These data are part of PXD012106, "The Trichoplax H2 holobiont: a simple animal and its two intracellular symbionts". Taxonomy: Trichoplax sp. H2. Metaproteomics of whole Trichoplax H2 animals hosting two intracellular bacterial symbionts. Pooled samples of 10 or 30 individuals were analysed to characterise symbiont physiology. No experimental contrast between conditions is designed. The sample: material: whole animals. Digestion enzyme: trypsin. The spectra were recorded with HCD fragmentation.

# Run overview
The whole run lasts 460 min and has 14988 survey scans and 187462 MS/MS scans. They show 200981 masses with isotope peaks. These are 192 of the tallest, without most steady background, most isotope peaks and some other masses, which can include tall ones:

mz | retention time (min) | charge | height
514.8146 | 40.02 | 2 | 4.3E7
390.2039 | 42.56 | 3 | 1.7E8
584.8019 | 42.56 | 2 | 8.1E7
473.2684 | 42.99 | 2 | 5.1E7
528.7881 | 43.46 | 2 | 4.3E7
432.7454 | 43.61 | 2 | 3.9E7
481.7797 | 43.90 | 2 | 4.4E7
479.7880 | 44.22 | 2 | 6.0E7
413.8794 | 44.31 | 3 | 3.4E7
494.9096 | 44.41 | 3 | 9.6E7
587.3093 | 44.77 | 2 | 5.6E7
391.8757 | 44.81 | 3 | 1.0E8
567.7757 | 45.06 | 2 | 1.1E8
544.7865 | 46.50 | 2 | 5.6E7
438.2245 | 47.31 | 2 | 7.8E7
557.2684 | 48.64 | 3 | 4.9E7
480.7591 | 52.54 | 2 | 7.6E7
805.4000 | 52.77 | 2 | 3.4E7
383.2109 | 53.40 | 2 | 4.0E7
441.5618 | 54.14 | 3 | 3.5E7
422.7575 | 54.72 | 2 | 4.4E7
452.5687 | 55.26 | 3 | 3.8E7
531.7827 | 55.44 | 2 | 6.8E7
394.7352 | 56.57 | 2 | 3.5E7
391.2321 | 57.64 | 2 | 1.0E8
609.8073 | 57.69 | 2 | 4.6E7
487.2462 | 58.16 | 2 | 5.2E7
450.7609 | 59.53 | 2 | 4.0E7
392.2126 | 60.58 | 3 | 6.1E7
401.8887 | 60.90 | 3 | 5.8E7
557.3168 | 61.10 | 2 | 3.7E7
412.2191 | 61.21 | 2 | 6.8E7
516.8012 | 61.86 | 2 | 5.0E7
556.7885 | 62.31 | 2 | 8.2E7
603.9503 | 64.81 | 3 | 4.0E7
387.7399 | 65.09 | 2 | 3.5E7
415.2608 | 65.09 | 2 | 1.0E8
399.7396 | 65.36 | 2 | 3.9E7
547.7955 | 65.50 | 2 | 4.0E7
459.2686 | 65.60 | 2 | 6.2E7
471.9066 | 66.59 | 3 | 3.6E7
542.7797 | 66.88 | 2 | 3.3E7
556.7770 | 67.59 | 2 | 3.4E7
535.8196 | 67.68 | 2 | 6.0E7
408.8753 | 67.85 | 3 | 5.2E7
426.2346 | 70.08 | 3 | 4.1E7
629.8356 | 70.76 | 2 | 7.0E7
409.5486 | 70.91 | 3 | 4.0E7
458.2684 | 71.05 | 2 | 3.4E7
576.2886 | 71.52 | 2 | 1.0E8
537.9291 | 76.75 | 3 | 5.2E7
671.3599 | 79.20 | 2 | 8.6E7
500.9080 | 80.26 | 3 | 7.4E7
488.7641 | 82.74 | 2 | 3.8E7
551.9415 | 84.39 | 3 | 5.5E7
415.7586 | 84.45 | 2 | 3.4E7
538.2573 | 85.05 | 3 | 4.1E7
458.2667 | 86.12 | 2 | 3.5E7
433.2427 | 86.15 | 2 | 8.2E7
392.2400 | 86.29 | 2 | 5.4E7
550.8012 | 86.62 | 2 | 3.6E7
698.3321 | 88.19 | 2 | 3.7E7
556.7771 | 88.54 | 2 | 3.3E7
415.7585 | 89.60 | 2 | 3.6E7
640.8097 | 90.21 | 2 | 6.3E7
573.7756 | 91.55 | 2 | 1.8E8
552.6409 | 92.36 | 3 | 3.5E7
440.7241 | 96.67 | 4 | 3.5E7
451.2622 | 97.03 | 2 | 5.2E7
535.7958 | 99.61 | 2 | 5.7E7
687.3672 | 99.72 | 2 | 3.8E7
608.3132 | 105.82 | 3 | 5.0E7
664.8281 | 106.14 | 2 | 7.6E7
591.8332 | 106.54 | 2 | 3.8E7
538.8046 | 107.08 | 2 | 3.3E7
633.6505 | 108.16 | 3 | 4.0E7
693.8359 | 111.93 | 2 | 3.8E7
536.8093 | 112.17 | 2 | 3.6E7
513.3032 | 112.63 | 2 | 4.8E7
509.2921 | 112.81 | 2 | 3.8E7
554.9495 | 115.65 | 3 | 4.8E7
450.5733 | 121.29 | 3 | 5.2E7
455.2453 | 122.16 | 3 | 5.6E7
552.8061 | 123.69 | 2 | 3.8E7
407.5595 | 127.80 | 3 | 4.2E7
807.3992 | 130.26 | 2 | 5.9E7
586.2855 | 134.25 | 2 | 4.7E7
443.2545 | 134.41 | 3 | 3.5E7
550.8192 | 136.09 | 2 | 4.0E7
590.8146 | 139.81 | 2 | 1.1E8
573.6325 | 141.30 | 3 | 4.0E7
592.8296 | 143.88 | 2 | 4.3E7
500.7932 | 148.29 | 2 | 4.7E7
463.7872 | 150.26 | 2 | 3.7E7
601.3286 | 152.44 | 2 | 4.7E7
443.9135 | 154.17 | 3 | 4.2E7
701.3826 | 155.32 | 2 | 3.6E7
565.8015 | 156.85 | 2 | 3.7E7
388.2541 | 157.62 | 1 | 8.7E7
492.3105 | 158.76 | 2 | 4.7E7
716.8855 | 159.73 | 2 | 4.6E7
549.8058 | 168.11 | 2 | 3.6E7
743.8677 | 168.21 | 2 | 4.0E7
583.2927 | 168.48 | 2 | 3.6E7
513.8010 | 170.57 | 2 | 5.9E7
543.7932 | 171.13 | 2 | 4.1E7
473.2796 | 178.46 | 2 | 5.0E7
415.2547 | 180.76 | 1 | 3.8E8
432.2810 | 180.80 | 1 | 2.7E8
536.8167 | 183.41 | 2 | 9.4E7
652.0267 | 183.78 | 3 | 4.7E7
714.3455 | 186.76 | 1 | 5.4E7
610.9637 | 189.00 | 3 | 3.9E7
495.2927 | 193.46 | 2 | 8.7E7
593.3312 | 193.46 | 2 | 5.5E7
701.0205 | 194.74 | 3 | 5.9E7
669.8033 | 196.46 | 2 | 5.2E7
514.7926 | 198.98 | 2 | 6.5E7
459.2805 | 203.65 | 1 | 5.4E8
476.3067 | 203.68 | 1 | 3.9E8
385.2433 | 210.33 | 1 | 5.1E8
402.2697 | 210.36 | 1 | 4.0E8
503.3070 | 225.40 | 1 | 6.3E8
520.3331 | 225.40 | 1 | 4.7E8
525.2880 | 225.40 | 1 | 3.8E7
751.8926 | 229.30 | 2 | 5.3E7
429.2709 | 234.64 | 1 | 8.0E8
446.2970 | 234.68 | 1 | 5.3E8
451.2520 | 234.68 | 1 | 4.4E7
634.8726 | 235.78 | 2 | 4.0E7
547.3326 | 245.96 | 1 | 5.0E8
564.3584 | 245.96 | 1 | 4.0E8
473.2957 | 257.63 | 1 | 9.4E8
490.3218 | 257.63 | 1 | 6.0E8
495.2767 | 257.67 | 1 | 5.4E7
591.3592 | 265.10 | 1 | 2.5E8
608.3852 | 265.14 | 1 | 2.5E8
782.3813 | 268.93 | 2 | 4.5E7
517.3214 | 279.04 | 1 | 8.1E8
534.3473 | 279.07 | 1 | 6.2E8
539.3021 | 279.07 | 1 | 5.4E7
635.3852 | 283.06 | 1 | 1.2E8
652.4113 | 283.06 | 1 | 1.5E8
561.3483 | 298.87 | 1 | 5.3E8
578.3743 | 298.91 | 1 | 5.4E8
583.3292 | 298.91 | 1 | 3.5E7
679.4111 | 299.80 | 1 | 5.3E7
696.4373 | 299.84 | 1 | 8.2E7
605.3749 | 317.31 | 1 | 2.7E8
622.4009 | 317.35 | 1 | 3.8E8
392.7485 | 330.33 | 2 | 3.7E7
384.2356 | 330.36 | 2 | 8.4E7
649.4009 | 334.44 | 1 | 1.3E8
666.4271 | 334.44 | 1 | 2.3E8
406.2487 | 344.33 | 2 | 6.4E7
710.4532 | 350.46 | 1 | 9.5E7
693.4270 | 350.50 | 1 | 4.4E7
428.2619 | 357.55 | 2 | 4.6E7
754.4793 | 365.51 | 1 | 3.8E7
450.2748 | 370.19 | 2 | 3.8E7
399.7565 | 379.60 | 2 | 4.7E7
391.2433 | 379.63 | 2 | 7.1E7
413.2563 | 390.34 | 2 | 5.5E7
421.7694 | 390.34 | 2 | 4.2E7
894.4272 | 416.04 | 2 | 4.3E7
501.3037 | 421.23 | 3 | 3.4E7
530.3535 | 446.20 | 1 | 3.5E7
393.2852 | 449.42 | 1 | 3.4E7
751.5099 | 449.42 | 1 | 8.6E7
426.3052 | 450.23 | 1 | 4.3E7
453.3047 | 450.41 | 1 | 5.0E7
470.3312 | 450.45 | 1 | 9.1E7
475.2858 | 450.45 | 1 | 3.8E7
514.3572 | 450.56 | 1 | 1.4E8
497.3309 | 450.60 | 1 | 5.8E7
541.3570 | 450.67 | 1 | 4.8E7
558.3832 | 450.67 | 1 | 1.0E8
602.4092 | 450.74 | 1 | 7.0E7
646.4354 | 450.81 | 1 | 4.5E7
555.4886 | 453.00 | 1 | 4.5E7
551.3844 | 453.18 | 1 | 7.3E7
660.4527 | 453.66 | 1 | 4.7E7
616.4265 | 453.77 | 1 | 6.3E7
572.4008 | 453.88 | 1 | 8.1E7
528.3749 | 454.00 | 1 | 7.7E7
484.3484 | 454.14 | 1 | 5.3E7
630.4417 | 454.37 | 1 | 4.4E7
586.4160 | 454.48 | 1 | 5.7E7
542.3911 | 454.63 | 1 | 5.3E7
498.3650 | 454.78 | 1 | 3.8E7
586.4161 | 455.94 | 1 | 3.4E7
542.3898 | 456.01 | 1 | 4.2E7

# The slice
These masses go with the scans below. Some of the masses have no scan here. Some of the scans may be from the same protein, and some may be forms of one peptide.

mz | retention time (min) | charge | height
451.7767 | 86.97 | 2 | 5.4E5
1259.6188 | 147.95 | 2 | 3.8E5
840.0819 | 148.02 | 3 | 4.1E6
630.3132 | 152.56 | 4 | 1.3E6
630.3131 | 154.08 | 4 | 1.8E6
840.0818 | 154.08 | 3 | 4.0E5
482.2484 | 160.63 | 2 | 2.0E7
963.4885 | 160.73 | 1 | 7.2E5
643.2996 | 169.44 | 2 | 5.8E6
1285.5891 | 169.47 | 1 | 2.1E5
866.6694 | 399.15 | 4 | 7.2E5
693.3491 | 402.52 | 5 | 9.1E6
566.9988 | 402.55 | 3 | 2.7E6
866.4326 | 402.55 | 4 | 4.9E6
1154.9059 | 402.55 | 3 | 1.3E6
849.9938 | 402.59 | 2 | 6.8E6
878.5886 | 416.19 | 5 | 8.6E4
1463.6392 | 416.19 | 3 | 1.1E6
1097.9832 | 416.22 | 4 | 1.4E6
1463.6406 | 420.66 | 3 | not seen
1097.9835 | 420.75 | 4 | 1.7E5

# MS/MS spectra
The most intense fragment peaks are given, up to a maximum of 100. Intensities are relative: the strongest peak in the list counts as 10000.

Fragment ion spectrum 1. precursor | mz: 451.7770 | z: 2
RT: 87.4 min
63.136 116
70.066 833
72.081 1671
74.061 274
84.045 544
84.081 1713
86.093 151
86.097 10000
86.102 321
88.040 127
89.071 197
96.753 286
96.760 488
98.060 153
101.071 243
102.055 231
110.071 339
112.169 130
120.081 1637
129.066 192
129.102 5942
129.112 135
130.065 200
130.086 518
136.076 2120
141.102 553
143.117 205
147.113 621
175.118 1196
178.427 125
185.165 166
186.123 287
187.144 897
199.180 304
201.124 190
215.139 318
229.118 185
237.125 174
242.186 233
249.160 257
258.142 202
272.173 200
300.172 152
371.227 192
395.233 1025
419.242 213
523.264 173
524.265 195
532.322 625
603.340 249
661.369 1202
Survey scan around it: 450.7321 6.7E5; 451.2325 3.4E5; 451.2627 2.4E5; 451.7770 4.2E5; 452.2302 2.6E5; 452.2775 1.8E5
Top candidate: IKELFPR [almost certain]
Peak identities:
86.097	imm(L/I)
84.081	imm(K-NH3)
120.081	imm(F)
661.369	y5
175.118	y1
395.233	y6++
70.066	imm(P)
532.322	y4
84.045	imm(E-H2O)
242.186	b2
102.055	imm(E)
419.242	y3
258.142	int. KE
272.173	y2
371.227	b3
129.112	imm(R)

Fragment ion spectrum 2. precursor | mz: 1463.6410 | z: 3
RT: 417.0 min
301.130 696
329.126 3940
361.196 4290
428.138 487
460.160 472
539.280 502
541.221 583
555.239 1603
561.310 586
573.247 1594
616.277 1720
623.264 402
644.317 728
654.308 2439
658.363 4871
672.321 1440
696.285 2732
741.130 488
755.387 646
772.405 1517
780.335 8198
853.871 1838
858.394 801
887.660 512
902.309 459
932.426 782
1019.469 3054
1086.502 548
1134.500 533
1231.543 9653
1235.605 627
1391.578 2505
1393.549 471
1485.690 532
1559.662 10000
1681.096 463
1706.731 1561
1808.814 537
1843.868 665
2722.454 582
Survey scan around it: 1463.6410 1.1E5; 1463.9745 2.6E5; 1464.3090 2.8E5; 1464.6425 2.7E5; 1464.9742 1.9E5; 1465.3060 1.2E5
Top candidate: DGTGELVWDLTQYDFQQQLDDNTFPAC[+57.0215]PDSC[+57.0215]NPSLWR [highly likely]
Peak identities:
1559.662	y13
1231.543	y10
780.335	y13++
658.363	y5
361.196	y2
329.126	int. PAC[+57.0215]
1019.469	y8
696.285	y11++
1391.578	y11
654.308	b7-H2O
853.871	y14++
616.277	y10++
555.239	b6-H2O
573.247	b6
1706.731	y14
772.405	y6
672.321	b7
858.394	b8
932.426	y7
644.317	a7
755.387	y6-NH3
561.310	y4
1086.502	b10
1134.500	y9
460.160	b5

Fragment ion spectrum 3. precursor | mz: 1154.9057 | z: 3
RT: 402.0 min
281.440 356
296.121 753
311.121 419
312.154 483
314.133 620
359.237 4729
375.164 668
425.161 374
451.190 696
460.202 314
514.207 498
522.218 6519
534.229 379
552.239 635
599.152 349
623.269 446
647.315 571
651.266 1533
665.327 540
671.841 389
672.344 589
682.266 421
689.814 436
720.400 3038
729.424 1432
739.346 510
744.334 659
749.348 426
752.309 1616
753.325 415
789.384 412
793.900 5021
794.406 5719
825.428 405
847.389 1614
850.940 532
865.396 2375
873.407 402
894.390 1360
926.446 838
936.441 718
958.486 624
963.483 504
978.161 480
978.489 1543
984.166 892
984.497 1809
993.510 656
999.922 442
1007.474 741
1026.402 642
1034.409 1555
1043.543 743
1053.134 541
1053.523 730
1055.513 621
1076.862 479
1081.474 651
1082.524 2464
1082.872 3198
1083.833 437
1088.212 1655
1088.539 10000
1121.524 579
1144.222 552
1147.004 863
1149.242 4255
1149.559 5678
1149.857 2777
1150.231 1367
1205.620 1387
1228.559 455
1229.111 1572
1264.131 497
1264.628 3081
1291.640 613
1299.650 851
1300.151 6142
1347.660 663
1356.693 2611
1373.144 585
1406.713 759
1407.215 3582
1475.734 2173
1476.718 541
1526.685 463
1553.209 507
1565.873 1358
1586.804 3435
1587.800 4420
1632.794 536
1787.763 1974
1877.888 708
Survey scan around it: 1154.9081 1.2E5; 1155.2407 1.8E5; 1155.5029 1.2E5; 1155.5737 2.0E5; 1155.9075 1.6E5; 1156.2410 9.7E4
Top candidate: AEPSEHTIAANQEVANTLPFHNKQDFVDALR [almost certain]
Peak identities:
794.406	y13++ M+1
793.900	y13++
359.237	y3
1587.800	y13 M+1
1149.242	p-NH3+++
1586.804	y13
720.400	y6
865.396	b8
984.497	y17-H2O++
1088.212	y29+++
752.309	b7
847.389	b8-H2O
978.489	b19-H2O++
651.266	b6
1205.620	y10
1299.650	y23++
1406.713	y25++
296.121	int. EPS-H2O
1007.474	b10
936.441	b9
451.190	int. PSEH
1347.660	y24-NH3++
993.510	y17++
552.239	int. PSEHT
314.133	int. EPS
672.344	y11++ M+1
1121.524	b11
739.346	b14++
963.483	y8
514.207	b5
1264.131	y22++
689.814	b13++
873.407	b17-H2O++
671.841	y11++

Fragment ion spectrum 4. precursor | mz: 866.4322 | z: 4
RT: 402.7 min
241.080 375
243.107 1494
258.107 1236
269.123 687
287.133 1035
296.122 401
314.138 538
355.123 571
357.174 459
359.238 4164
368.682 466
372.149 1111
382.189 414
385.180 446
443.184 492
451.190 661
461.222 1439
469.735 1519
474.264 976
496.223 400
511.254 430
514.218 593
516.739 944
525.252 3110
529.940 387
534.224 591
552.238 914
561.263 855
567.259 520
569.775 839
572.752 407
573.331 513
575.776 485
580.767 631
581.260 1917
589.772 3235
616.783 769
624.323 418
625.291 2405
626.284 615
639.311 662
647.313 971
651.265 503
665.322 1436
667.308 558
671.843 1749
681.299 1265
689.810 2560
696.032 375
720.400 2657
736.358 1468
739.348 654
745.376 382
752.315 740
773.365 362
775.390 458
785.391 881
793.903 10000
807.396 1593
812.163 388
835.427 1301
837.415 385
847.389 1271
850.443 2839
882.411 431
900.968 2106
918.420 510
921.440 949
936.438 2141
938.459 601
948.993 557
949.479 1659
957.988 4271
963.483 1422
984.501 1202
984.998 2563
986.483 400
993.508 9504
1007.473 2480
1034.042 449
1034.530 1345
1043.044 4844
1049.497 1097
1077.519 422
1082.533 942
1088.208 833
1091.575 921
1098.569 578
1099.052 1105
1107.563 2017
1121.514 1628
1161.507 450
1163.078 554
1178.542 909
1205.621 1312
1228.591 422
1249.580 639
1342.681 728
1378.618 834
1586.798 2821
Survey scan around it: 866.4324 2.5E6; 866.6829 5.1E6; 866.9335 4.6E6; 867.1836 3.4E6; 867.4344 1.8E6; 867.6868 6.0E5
Same neutral mass as scan 3, at another charge. Recurring here: that scan's y6, y8, y10, y11++, y13, y13++, y17++ and y29+++.
Top candidate: AEPSEHTIAANQEVANTLPFHNKQDFVDALR [almost certain]
Peak identities:
793.903	y13++
993.508	y17++
1043.044	y18++
957.988	y16++
359.238	y3
850.443	y14++
1586.798	y13
720.400	y6
984.998	y17-NH3++
689.810	b13++
1007.473	b10
625.291	b12++
936.438	b9
900.968	y15++
1107.563	y19++
671.843	y11++
949.479	y16-NH3++
1121.514	b11
243.107	int. NQ
665.322	int. PSEHTI
963.483	y8
1034.530	y18-NH3++
1205.621	y10
835.427	y7
847.389	b8-H2O
681.299	b13-NH3++
258.107	int. QE
984.501	y17-H2O++
372.149	int. NQE
1099.052	y19-NH3++
287.133	int. ANT
474.264	y4
1091.575	y9
552.238	int. PSEHT
785.391	y13-NH3++
561.263	b11++
1378.618	b13
1088.208	y29+++
616.783	b12-NH3++
752.315	b7
1342.681	y11
269.123	int. ANT-H2O
451.190	int. PSEH
739.348	b14++
1249.580	b12
948.993	y16-H2O++
1163.078	y20-NH3++
573.331	y5
918.420	b9-H2O
651.265	b6
443.184	int. ANQE
357.174	int. QEV
1034.042	y18-H2O++
385.180	int. AANQ
882.411	b17++
624.323	int. PFHNK
745.376	y12++

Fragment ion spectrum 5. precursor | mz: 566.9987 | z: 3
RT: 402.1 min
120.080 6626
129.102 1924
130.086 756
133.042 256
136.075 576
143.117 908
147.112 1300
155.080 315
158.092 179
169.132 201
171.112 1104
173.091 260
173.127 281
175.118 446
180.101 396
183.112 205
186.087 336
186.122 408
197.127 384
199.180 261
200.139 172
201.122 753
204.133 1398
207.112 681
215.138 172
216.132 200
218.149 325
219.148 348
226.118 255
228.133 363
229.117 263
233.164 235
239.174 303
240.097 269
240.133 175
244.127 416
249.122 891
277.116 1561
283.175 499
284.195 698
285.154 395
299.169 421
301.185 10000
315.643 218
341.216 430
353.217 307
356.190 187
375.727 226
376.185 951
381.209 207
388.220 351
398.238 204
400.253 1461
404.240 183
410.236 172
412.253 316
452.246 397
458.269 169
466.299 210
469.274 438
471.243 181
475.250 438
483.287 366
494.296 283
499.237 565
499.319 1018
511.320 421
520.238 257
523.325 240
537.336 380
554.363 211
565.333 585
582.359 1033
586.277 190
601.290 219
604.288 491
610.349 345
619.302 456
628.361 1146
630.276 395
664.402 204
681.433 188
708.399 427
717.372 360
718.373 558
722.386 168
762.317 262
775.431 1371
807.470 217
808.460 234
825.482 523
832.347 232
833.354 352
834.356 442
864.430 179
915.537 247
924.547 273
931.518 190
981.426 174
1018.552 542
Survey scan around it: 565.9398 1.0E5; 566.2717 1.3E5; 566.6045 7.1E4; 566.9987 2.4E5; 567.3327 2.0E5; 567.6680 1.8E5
Top candidate: VALLNAVSGVFEVVPGK [almost certain]
Peak identities:
301.185	y3
120.080	imm(F)
129.102	y1-H2O
277.116	int. FE
400.253	y4
204.133	y2
775.431	y7
147.112	y1
628.361	y6
171.112	b2
582.359	b6
499.319	y5
376.185	int. VFE
143.117	a2
249.122	int. FE-CO
130.086	y1-NH3
201.122	int. EV-CO
284.195	b3
565.333	b6-NH3
1018.552	y10
825.482	b9
283.175	y3-H2O
475.250	int. VFEV
341.216	int. LLN
708.399	y14++
511.320	b5
299.169	int. LNA
244.127	int. VSG
186.122	y2-H2O
285.154	int. NAV
197.127	int. VP
228.133	int. LN
388.220	y7++
610.349	y6-H2O
186.087	int. NA
412.253	int. ALLN
155.080	int. PG
353.217	int. VVPG
494.296	b5-NH3
924.547	b10
229.117	int. EV
226.118	int. VSG-H2O
808.460	b9-NH3
807.470	b9-H2O
554.363	a6
664.402	b7-NH3
398.238	int. LNAV
169.132	int. VP-CO
931.518	y9
158.092	int. NA-CO
200.139	int. LN-CO

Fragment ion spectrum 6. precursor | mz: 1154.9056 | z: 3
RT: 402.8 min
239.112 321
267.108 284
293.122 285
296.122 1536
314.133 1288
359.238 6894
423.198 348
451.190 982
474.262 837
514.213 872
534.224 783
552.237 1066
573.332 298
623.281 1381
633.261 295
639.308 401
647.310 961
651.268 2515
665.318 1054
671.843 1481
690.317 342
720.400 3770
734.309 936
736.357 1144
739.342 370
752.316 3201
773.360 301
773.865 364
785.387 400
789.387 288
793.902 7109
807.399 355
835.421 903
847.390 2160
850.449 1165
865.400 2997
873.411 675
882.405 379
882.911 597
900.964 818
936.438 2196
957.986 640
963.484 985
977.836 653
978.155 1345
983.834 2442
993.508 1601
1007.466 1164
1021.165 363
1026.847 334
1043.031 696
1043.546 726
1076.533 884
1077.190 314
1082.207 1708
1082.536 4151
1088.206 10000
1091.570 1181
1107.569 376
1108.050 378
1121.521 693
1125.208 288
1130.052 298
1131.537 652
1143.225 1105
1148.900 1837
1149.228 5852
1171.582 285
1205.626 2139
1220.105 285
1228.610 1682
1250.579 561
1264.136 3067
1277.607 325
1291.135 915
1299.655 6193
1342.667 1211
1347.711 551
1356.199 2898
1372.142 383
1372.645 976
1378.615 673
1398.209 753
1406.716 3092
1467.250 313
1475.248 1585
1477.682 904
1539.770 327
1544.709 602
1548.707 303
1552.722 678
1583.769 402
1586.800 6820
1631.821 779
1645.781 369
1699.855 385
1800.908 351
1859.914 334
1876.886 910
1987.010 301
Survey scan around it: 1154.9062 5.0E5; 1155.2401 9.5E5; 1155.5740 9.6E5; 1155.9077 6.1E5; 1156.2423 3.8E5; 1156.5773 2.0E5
Same precursor as scan 3. The peaks in common include scan 3's y11++, y13, y13++, y17++, y22++, y23++, y25++ and y29+++.
Top candidate: AEPSEHTIAANQEVANTLPFHNKQDFVDALR [almost certain]
Peak identities:
1088.206	y29+++
793.902	y13++
359.238	y3
1586.800	y13
1299.655	y23++
1149.228	p-NH3+++
720.400	y6
752.316	b7
1406.716	y25++
1264.136	y22++
865.400	b8
1356.199	y24++
651.268	b6
936.438	b9
847.390	b8-H2O
1205.626	y10
1148.900	p-H2O+++
1228.610	y21++
993.508	y17++
1475.248	y26++
296.122	int. EPS-H2O
671.843	y11++
314.133	int. EPS
1342.667	y11
1091.570	y9
850.449	y14++
1007.466	b10
736.357	y12-H2O++
552.237	int. PSEHT
665.318	int. PSEHTI
963.484	y8
451.190	int. PSEH
1372.645	b25++ M+1
734.309	b7-H2O
1291.135	y23-NH3++
1876.886	b18
1477.682	b14
835.421	y7
514.213	b5
474.262	y4
900.964	y15++
1631.821	y29++
1398.209	y25-NH3++
1043.031	y18++
1121.521	b11
1552.722	b28++
873.411	b17-H2O++
1378.615	b13
957.986	y16++
882.911	b17++ M+1
1347.711	y24-NH3++
785.387	y13-NH3++
1699.855	y14
1372.142	b25++
882.405	b17++
1107.569	y19++
739.342	b14++
1800.908	y15
1539.770	y27++
239.112	int. HT
1548.707	b15
573.332	y5
633.261	b6-H2O
1171.582	y20++
1220.105	y21-NH3++
267.108	int. EH

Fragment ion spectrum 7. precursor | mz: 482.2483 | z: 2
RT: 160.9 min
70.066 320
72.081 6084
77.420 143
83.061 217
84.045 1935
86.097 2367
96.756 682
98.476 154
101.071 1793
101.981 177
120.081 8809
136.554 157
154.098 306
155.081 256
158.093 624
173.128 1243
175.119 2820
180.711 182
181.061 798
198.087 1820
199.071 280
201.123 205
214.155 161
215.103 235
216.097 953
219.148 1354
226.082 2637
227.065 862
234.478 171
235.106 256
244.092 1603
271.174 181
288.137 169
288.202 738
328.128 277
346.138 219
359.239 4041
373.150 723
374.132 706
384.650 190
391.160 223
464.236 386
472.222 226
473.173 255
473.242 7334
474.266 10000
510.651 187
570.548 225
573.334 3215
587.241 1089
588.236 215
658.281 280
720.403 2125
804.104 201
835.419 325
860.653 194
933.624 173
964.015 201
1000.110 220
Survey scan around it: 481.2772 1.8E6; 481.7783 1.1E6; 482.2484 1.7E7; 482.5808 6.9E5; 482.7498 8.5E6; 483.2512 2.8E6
Relative to scan 6, this peptide measures about 2499.21 Da lighter. The peaks in common include scan 6's y3, y4, y5 and y6.
Top candidate: QDFVDALR [almost certain]
Peak identities:
474.266	y4
120.081	imm(F)
473.242	p-H2O++
72.081	imm(V)
359.239	y3
573.334	y5
175.119	y1
226.082	b2-H2O
86.097	imm(L/I)
720.403	y6
84.045	imm(Q-NH3)
101.071	a1
244.092	b2
587.241	b5-H2O
216.097	a2
227.065	b2-NH3
288.202	y2
373.150	b3-H2O
374.132	b3-NH3
158.093	y1-NH3
658.281	b6-H2O
215.103	int. VD
472.222	b4-H2O
391.160	b3
271.174	y2-NH3

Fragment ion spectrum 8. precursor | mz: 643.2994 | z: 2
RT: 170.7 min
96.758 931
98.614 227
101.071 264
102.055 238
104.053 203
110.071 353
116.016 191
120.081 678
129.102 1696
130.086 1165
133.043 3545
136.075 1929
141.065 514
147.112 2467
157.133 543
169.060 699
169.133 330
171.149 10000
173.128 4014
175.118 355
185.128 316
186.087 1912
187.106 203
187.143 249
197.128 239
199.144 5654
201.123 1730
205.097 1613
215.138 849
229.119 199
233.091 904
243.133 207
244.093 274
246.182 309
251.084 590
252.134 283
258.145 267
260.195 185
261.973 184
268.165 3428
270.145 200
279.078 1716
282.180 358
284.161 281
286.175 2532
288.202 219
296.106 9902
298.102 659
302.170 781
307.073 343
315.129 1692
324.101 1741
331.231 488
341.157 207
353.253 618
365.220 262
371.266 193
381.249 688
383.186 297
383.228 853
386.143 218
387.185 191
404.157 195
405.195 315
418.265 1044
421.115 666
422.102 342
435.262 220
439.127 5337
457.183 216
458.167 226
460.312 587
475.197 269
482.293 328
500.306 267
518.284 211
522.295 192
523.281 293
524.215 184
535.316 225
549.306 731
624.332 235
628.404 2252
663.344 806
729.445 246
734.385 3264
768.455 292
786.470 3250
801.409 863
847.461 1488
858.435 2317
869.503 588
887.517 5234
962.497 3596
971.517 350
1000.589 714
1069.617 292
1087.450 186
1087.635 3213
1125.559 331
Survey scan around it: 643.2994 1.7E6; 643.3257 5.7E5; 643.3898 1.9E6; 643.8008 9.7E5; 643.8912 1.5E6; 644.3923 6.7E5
Top candidate: C[+57.0215]YDIANMSAIK [almost certain]
Peak identities:
296.106	a2
439.127	b3
962.497	y9
133.043	a1
734.385	y7
147.112	y1
136.075	imm(Y)
324.101	b2
129.102	y1-H2O
847.461	y8
130.086	y1-NH3
418.265	y4
663.344	y6
549.306	y5
421.115	b3-H2O
331.231	y3
1125.559	y10
104.053	imm(M)
404.157	int. ANMS
260.195	y2
Further peaks fit a co-eluting peptide: ANEIGPWIEEK (2+), giving b2 186.087, b3 315.129, y3 405.195, y4 518.284, y6 801.409, y7 858.435, y8 971.517

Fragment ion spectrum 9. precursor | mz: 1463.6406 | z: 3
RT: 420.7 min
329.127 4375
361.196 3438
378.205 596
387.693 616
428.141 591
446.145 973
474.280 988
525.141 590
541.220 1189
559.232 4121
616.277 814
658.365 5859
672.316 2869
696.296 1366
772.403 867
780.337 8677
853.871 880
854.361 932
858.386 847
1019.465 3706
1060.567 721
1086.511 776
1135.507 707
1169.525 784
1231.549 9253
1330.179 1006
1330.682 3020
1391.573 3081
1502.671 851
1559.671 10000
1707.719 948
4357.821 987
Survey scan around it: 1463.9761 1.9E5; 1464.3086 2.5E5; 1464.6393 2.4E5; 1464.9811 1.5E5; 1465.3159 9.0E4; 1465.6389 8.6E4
The same precursor as scan 2, but 4 min later. Shared peaks include scan 2's y8, y10, y10++, y11, y11++, y13, y13++ and y14++.
Top candidate: DGTGELVWDLTQYDFQQQLDDNTFPAC[+57.0215]PDSC[+57.0215]NPSLWR [about even] / DGTGEVLWDLTQYDFQQQLDDNTFPAC[+57.0215]PDSC[+57.0215]NPSLWR [less likely]
Two adjacent residues could be the other way round.
Peak identities (first sequence):
1559.671	y13
1231.549	y10
780.337	y13++
658.365	y5
329.127	int. PAC[+57.0215]
559.232	y9-NH3++
1019.465	y8
361.196	y2
1391.573	y11
672.316	b7
696.296	y11++
474.280	y3
853.871	y14++
772.403	y6
616.277	y10++
1086.511	b10

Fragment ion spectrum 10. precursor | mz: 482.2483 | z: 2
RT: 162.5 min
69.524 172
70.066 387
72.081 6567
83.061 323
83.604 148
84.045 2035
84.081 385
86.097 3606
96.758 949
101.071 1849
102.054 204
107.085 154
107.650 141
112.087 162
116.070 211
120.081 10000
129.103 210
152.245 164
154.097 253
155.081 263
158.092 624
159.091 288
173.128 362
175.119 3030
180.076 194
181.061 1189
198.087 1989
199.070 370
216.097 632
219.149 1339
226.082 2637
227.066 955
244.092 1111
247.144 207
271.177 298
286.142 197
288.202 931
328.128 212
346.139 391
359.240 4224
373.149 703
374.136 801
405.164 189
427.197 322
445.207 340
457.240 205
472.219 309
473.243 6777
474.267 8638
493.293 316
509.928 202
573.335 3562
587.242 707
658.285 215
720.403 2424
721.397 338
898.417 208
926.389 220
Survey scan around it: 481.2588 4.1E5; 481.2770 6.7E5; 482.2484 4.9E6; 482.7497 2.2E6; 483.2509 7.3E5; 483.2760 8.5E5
Same precursor as scan 7, but 2 min later. Shared peaks include that scan's b2, y1, y2, y3, y4, y5 and y6.
Top candidate: QDFVDALR [almost certain]
Peak identities:
120.081	imm(F)
474.267	y4
473.243	p-H2O++
72.081	imm(V)
359.240	y3
86.097	imm(L/I)
573.335	y5
175.119	y1
226.082	b2-H2O
720.403	y6
84.045	imm(Q-NH3)
101.071	a1
219.149	int. FV-CO
244.092	b2
227.066	b2-NH3
288.202	y2
374.136	b3-NH3
587.242	b5-H2O
373.149	b3-H2O
216.097	a2
158.092	y1-NH3
472.219	b4-H2O
271.177	y2-NH3
658.285	b6-H2O
247.144	int. FV
457.240	y4-NH3
112.087	imm(R-NH3)

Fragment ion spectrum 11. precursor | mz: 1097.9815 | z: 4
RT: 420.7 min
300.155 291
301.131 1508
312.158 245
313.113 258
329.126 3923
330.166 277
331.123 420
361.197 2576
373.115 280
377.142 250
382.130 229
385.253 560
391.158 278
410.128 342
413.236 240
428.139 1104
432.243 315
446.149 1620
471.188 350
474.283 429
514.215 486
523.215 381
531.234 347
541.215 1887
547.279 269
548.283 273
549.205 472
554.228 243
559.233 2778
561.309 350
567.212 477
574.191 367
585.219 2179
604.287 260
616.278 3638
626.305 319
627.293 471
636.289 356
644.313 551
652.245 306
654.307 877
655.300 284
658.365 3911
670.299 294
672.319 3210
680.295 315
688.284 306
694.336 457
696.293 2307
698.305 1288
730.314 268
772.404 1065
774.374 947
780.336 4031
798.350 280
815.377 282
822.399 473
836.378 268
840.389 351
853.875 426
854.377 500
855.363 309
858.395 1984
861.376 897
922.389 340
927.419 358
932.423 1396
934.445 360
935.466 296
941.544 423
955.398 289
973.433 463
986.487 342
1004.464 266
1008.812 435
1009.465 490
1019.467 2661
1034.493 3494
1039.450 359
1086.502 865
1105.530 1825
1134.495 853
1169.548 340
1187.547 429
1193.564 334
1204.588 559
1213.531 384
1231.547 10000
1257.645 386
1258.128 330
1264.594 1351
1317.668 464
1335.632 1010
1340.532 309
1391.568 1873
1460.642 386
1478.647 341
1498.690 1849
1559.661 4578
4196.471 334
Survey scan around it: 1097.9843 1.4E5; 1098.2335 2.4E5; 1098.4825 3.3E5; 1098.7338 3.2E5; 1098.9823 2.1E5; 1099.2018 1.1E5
Same neutral mass as scan 2, in a different charge state, but 4 min later. Recurring here: scan 2's y9, y10, y10++, y11, y11++, y13, y13++ and y14++.
Top candidate: DGTGELVWDLTQYDFQQQLDDNTFPAC[+57.0215]PDSC[+57.0215]NPSLWR [more likely than not] / DGTGEVLWDLTQYDFQQQLDDNTFPAC[+57.0215]PDSC[+57.0215]NPSLWR [less likely]
Two adjacent residues could be the other way round.
Peak identities (first sequence):
1231.547	y10
1559.661	y13
780.336	y13++
329.126	int. PAC[+57.0215]
658.365	y5
616.278	y10++
672.319	b7
559.233	y9-NH3++
1019.467	y8
361.197	y2
696.293	y11++
858.395	b8
1391.568	y11
446.149	int. DDNT
932.423	y7
772.404	y6
654.307	b7-H2O
1086.502	b10
1134.495	y9
854.377	y14++ M+1
973.433	b9
474.283	y3
1187.547	b11
853.875	y14++
331.123	b4
1460.642	b13-H2O
1213.531	y10-H2O
574.191	int. PDSC[+57.0215]N
840.389	b8-H2O
561.309	y4
1169.548	b11-H2O
300.155	int. GEL
955.398	b9-H2O
373.115	int. C[+57.0215]PD
391.158	int. DFQ
330.166	int. DLT
313.113	b4-H2O

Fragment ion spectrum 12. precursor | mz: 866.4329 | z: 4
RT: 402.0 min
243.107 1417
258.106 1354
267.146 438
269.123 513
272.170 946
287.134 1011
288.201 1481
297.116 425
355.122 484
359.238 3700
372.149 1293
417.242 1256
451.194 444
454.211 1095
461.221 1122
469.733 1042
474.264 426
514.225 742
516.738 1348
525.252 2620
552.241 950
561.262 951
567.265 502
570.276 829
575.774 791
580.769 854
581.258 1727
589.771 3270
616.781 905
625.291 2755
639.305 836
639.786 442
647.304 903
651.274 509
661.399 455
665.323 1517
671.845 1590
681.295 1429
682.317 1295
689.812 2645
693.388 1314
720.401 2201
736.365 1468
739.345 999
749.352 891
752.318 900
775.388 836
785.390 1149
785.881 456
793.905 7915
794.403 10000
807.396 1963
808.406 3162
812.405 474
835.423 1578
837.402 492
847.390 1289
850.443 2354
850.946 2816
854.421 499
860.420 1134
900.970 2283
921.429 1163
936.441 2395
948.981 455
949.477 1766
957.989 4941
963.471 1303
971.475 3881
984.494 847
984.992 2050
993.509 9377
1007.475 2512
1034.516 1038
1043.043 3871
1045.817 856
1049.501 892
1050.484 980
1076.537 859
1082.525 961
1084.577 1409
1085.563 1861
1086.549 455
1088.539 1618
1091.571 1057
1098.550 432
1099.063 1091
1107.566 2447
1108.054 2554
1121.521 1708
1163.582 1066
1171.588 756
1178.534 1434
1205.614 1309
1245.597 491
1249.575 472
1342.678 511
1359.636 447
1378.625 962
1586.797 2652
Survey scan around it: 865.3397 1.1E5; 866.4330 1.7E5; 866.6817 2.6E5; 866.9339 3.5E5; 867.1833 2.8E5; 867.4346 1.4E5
Same precursor as scan 4. Recurring here: that scan's y13, y13++, y14++, y15++, y16++, y17++, y18++ and y19++.
Top candidate: AEPSEHTIAANQEVANTLPFHNKQDFVDALR [almost certain]
Peak identities:
794.403	y13++ M+1
993.509	y17++
793.905	y13++
957.989	y16++
1043.043	y18++
359.238	y3
850.946	y14++ M+1
625.291	b12++
1586.797	y13
689.812	b13++
1007.475	b10
1107.566	y19++
936.441	b9
850.443	y14++
900.970	y15++
720.401	y6
984.992	y17-NH3++
949.477	y16-NH3++
1121.521	b11
671.845	y11++
835.423	y7
665.323	int. PSEHTI
288.201	y2
736.365	y12-H2O++
681.295	b13-NH3++
243.107	int. NQ
258.106	int. QE
1205.614	y10
372.149	int. NQE
847.390	b8-H2O
785.390	y13-NH3++
1099.063	y19-NH3++
1091.571	y9
1034.516	y18-NH3++
287.134	int. ANT
739.345	b14++
1378.625	b13
561.262	b11++
552.241	int. PSEHT
616.781	b12-NH3++
752.318	b7
984.494	y17-H2O++
1171.588	y20++
269.123	int. ANT-H2O
1342.678	y11
651.274	b6
1249.575	b12
948.981	y16-H2O++
451.194	int. PSEH
1098.550	y19-H2O++
474.264	y4

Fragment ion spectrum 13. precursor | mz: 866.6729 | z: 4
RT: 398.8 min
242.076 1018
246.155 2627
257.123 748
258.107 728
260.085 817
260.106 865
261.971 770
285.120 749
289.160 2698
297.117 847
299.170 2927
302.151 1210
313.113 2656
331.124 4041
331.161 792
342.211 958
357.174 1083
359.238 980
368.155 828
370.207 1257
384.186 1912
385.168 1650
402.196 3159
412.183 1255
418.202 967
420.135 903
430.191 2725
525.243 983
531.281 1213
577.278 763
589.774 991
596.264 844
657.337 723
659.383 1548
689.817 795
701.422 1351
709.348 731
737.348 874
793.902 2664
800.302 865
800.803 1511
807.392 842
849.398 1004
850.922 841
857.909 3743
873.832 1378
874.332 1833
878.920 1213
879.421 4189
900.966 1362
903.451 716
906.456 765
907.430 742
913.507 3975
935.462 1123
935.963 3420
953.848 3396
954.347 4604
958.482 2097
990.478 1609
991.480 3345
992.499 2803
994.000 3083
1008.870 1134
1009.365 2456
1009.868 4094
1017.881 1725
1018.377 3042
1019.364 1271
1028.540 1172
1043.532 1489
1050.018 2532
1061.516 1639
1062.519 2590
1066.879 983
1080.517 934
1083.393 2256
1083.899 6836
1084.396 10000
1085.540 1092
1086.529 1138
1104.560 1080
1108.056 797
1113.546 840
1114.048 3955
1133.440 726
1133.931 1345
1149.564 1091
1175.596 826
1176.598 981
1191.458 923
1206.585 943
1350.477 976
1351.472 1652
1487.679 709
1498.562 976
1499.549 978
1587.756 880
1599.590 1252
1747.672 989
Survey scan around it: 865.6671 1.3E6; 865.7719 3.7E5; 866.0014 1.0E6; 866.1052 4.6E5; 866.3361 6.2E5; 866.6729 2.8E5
Relative to scan 12, this peptide measures about 0.96 Da heavier. The peaks in common include that scan's b13++, y3, y13++ and y15++. Moved by the same mass, divided by the ion's charge: that scan's y16++ to 958.482, y17++ to 994.000, y18++ to 1043.532, y19++ to 1108.056.
Top candidate: AEPSEHTIAANQEVAN[+0.9840]TLPFHNKQDFVDALR [highly likely]
Peak identities:
994.000	y17++
793.902	y13++
958.482	y16++
385.168	b4
1043.532	y18++
900.966	y15++
357.174	a4
359.238	y3
342.211	y3-NH3
1108.056	y19++
689.817	b13++

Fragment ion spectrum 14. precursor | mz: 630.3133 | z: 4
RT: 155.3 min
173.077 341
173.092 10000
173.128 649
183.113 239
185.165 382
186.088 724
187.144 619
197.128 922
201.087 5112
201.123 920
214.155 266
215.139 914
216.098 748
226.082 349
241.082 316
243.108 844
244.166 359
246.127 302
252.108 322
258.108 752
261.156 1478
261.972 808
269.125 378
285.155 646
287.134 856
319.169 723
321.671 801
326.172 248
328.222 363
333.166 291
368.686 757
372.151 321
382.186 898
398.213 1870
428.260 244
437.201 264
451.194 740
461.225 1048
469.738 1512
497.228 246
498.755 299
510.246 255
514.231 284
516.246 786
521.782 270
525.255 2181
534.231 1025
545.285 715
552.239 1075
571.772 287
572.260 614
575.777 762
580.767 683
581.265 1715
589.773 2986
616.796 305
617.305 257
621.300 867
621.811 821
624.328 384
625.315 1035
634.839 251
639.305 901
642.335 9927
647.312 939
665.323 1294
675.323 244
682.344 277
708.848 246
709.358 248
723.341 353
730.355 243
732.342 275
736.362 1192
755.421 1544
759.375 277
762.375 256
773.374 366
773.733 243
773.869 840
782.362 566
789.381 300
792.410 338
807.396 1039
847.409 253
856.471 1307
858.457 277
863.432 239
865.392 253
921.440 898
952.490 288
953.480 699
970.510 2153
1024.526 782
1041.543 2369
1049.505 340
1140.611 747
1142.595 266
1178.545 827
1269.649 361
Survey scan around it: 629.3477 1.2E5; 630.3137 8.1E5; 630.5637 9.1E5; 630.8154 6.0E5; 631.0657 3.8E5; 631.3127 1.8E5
Against scan 6, the neutral mass is about 944.47 Da lighter. Recurring here: scan 6's b8. Moved by the same mass, divided by the ion's charge: scan 6's y10 to 261.156 (y2 here), y13 to 642.335 (y5 here), y13++ to 321.671 (y5++ here), y29+++ to 773.374 (y21+++ here).
Top candidate: AEPSEHTIAANQEVANTLPFHNK [almost certain]
Peak identities:
173.092	a2
642.335	y5
201.087	b2
1041.543	y9
970.510	y8
398.213	y3
755.421	y6
261.156	y2
856.471	y7
665.323	int. PSEHTI
552.239	int. PSEHT
625.315	y5-NH3
197.128	int. TI-H2O
215.139	int. TI
382.186	int. PFH
287.134	int. ANT
243.108	int. NQ
321.671	y5++
1024.526	y9-NH3
258.108	int. QE
216.098	int. NT
1140.611	y10
451.194	int. PSEH
186.088	int. AN
545.285	y4
953.480	y8-NH3
285.155	int. VAN
187.144	int. TI-CO
269.125	int. ANT-H2O
773.374	y21+++
1269.649	y11
252.108	int. HN
372.151	int. NQE
952.490	y8-H2O
847.409	b8-H2O
865.392	b8
730.355	b14-H2O++

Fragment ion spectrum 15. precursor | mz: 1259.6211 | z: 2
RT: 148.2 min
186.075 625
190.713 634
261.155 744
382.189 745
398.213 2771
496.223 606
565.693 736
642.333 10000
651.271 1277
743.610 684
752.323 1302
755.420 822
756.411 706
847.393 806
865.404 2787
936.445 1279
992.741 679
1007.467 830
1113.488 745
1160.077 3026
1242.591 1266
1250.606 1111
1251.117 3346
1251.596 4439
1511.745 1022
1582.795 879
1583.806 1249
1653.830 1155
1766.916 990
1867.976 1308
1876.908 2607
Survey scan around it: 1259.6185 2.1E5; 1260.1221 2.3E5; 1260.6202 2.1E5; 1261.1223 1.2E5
Same neutral mass as scan 14, at another charge, but 7 min earlier. Shared peaks include scan 14's b8, y2, y3, y5 and y6.
Top candidate: AEPSEHTIAANQEVANTLPFHNK [highly likely]
Peak identities:
642.333	y5
1251.117	p-NH3++
865.404	b8
398.213	y3
1876.908	b18
1867.976	y17
752.323	b7
936.445	b9
651.271	b6
1583.806	y14 M+1
1653.830	y15
1250.606	p-H2O++
1511.745	y13
1766.916	y16
1582.795	y14
1007.467	b10
755.420	y6
847.393	b8-H2O
382.189	int. PFH
261.155	y2

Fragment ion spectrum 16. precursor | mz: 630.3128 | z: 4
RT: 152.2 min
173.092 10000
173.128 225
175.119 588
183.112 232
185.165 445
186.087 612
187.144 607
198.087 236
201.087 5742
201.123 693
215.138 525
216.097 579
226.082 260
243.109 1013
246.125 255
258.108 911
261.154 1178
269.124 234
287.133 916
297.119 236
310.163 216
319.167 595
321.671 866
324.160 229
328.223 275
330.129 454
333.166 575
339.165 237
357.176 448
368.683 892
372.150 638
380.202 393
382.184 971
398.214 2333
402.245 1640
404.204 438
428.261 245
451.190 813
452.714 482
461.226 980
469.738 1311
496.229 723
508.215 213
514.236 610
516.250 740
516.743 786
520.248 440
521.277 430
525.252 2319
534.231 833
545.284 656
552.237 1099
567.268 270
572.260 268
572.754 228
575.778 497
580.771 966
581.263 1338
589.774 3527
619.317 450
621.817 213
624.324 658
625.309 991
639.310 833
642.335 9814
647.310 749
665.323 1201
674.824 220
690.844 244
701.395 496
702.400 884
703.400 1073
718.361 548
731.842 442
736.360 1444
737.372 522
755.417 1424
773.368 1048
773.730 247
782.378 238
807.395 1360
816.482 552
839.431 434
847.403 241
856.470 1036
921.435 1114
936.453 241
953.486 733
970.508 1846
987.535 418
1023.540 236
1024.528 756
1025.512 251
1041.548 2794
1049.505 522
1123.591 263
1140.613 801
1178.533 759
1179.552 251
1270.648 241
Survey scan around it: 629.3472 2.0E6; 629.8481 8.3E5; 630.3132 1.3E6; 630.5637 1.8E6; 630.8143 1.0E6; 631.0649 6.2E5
Same precursor as scan 14, but 3 min earlier. Recurring here: that scan's y4, y5, y5++, y6, y7, y8, y9 and y10.
Top candidate: AEPSEHTIAANQEVANTLPFHNK [almost certain]
Peak identities:
173.092	a2
642.335	y5
201.087	b2
1041.548	y9
398.214	y3
970.508	y8
755.417	y6
665.323	int. PSEHTI
261.154	y2
552.237	int. PSEHT
856.470	y7
243.109	int. NQ
625.309	y5-NH3
382.184	int. PFH
287.133	int. ANT
258.108	int. QE
321.671	y5++
451.190	int. PSEH
1140.613	y10
1024.528	y9-NH3
953.486	y8-NH3
496.229	int. PFHN
545.284	y4
372.150	int. NQE
186.087	int. AN
187.144	int. TI-CO
216.097	int. NT
215.138	int. TI
357.176	int. QEV
521.277	y9++
380.202	y3-H2O
1123.591	y10-NH3
690.844	y12-NH3++
339.165	int. QEV-H2O
198.087	int. NT-H2O
1023.540	y9-H2O
269.124	int. ANT-H2O

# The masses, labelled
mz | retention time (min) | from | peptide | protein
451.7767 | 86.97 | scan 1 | IKELFPR | Metallo-beta-lactamase domain-containing protein (B3RTI2)
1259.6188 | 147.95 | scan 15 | AEPSEHTIAANQEVANTLPFHNK | Metallo-beta-lactamase domain-containing protein (B3RTI2)
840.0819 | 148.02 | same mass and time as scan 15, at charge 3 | AEPSEHTIAANQEVANTLPFHNK | Metallo-beta-lactamase domain-containing protein (B3RTI2)
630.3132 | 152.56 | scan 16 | AEPSEHTIAANQEVANTLPFHNK | Metallo-beta-lactamase domain-containing protein (B3RTI2)
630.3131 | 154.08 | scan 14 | AEPSEHTIAANQEVANTLPFHNK | Metallo-beta-lactamase domain-containing protein (B3RTI2)
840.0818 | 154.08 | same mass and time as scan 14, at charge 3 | AEPSEHTIAANQEVANTLPFHNK | Metallo-beta-lactamase domain-containing protein (B3RTI2)
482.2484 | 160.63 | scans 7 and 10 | QDFVDALR | Metallo-beta-lactamase domain-containing protein (B3RTI2)
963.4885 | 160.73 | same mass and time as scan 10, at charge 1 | QDFVDALR | Metallo-beta-lactamase domain-containing protein (B3RTI2)
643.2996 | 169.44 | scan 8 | C[+57.0215]YDIANMSAIK | Metallo-beta-lactamase domain-containing protein (B3RTI2)
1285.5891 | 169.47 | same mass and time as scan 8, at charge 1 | C[+57.0215]YDIANMSAIK | Metallo-beta-lactamase domain-containing protein (B3RTI2)
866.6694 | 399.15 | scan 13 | AEPSEHTIAANQEVAN[+0.9840]TLPFHNKQDFVDALR | Metallo-beta-lactamase domain-containing protein (B3RTI2)
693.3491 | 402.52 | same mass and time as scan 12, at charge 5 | AEPSEHTIAANQEVANTLPFHNKQDFVDALR | Metallo-beta-lactamase domain-containing protein (B3RTI2)
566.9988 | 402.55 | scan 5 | VALLNAVSGVFEVVPGK | Metallo-beta-lactamase domain-containing protein (B3RTI2)
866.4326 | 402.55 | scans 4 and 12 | AEPSEHTIAANQEVANTLPFHNKQDFVDALR | Metallo-beta-lactamase domain-containing protein (B3RTI2)
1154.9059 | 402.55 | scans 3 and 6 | AEPSEHTIAANQEVANTLPFHNKQDFVDALR | Metallo-beta-lactamase domain-containing protein (B3RTI2)
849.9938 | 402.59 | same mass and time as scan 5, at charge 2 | VALLNAVSGVFEVVPGK | Metallo-beta-lactamase domain-containing protein (B3RTI2)
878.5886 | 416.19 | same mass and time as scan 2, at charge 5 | DGTGELVWDLTQYDFQQQLDDNTFPAC[+57.0215]PDSC[+57.0215]NPSLWR | Metallo-beta-lactamase domain-containing protein (B3RTI2)
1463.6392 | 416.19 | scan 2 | DGTGELVWDLTQYDFQQQLDDNTFPAC[+57.0215]PDSC[+57.0215]NPSLWR | Metallo-beta-lactamase domain-containing protein (B3RTI2)
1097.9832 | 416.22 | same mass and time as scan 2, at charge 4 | DGTGELVWDLTQYDFQQQLDDNTFPAC[+57.0215]PDSC[+57.0215]NPSLWR | Metallo-beta-lactamase domain-containing protein (B3RTI2)
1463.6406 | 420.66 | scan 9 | DGTGELVWDLTQYDFQQQLDDNTFPAC[+57.0215]PDSC[+57.0215]NPSLWR (uncertain) | Metallo-beta-lactamase domain-containing protein (B3RTI2), if the peptide is right
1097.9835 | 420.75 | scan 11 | DGTGELVWDLTQYDFQQQLDDNTFPAC[+57.0215]PDSC[+57.0215]NPSLWR (uncertain) | Metallo-beta-lactamase domain-containing protein (B3RTI2), if the peptide is right

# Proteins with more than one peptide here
- Scans 1, 2, 3, 4, 5, 6, 7, 8, 10, 12, 13, 14, 15 and 16: 7 peptides of Metallo-beta-lactamase domain-containing protein (TRIADDRAFT_37642, B3RTI2, Trichoplax adhaerens). These scans cover residues 4-34, 37-43, 48-101 and 107-117 of its 697 residues. Scans 9 and 11 may belong here too.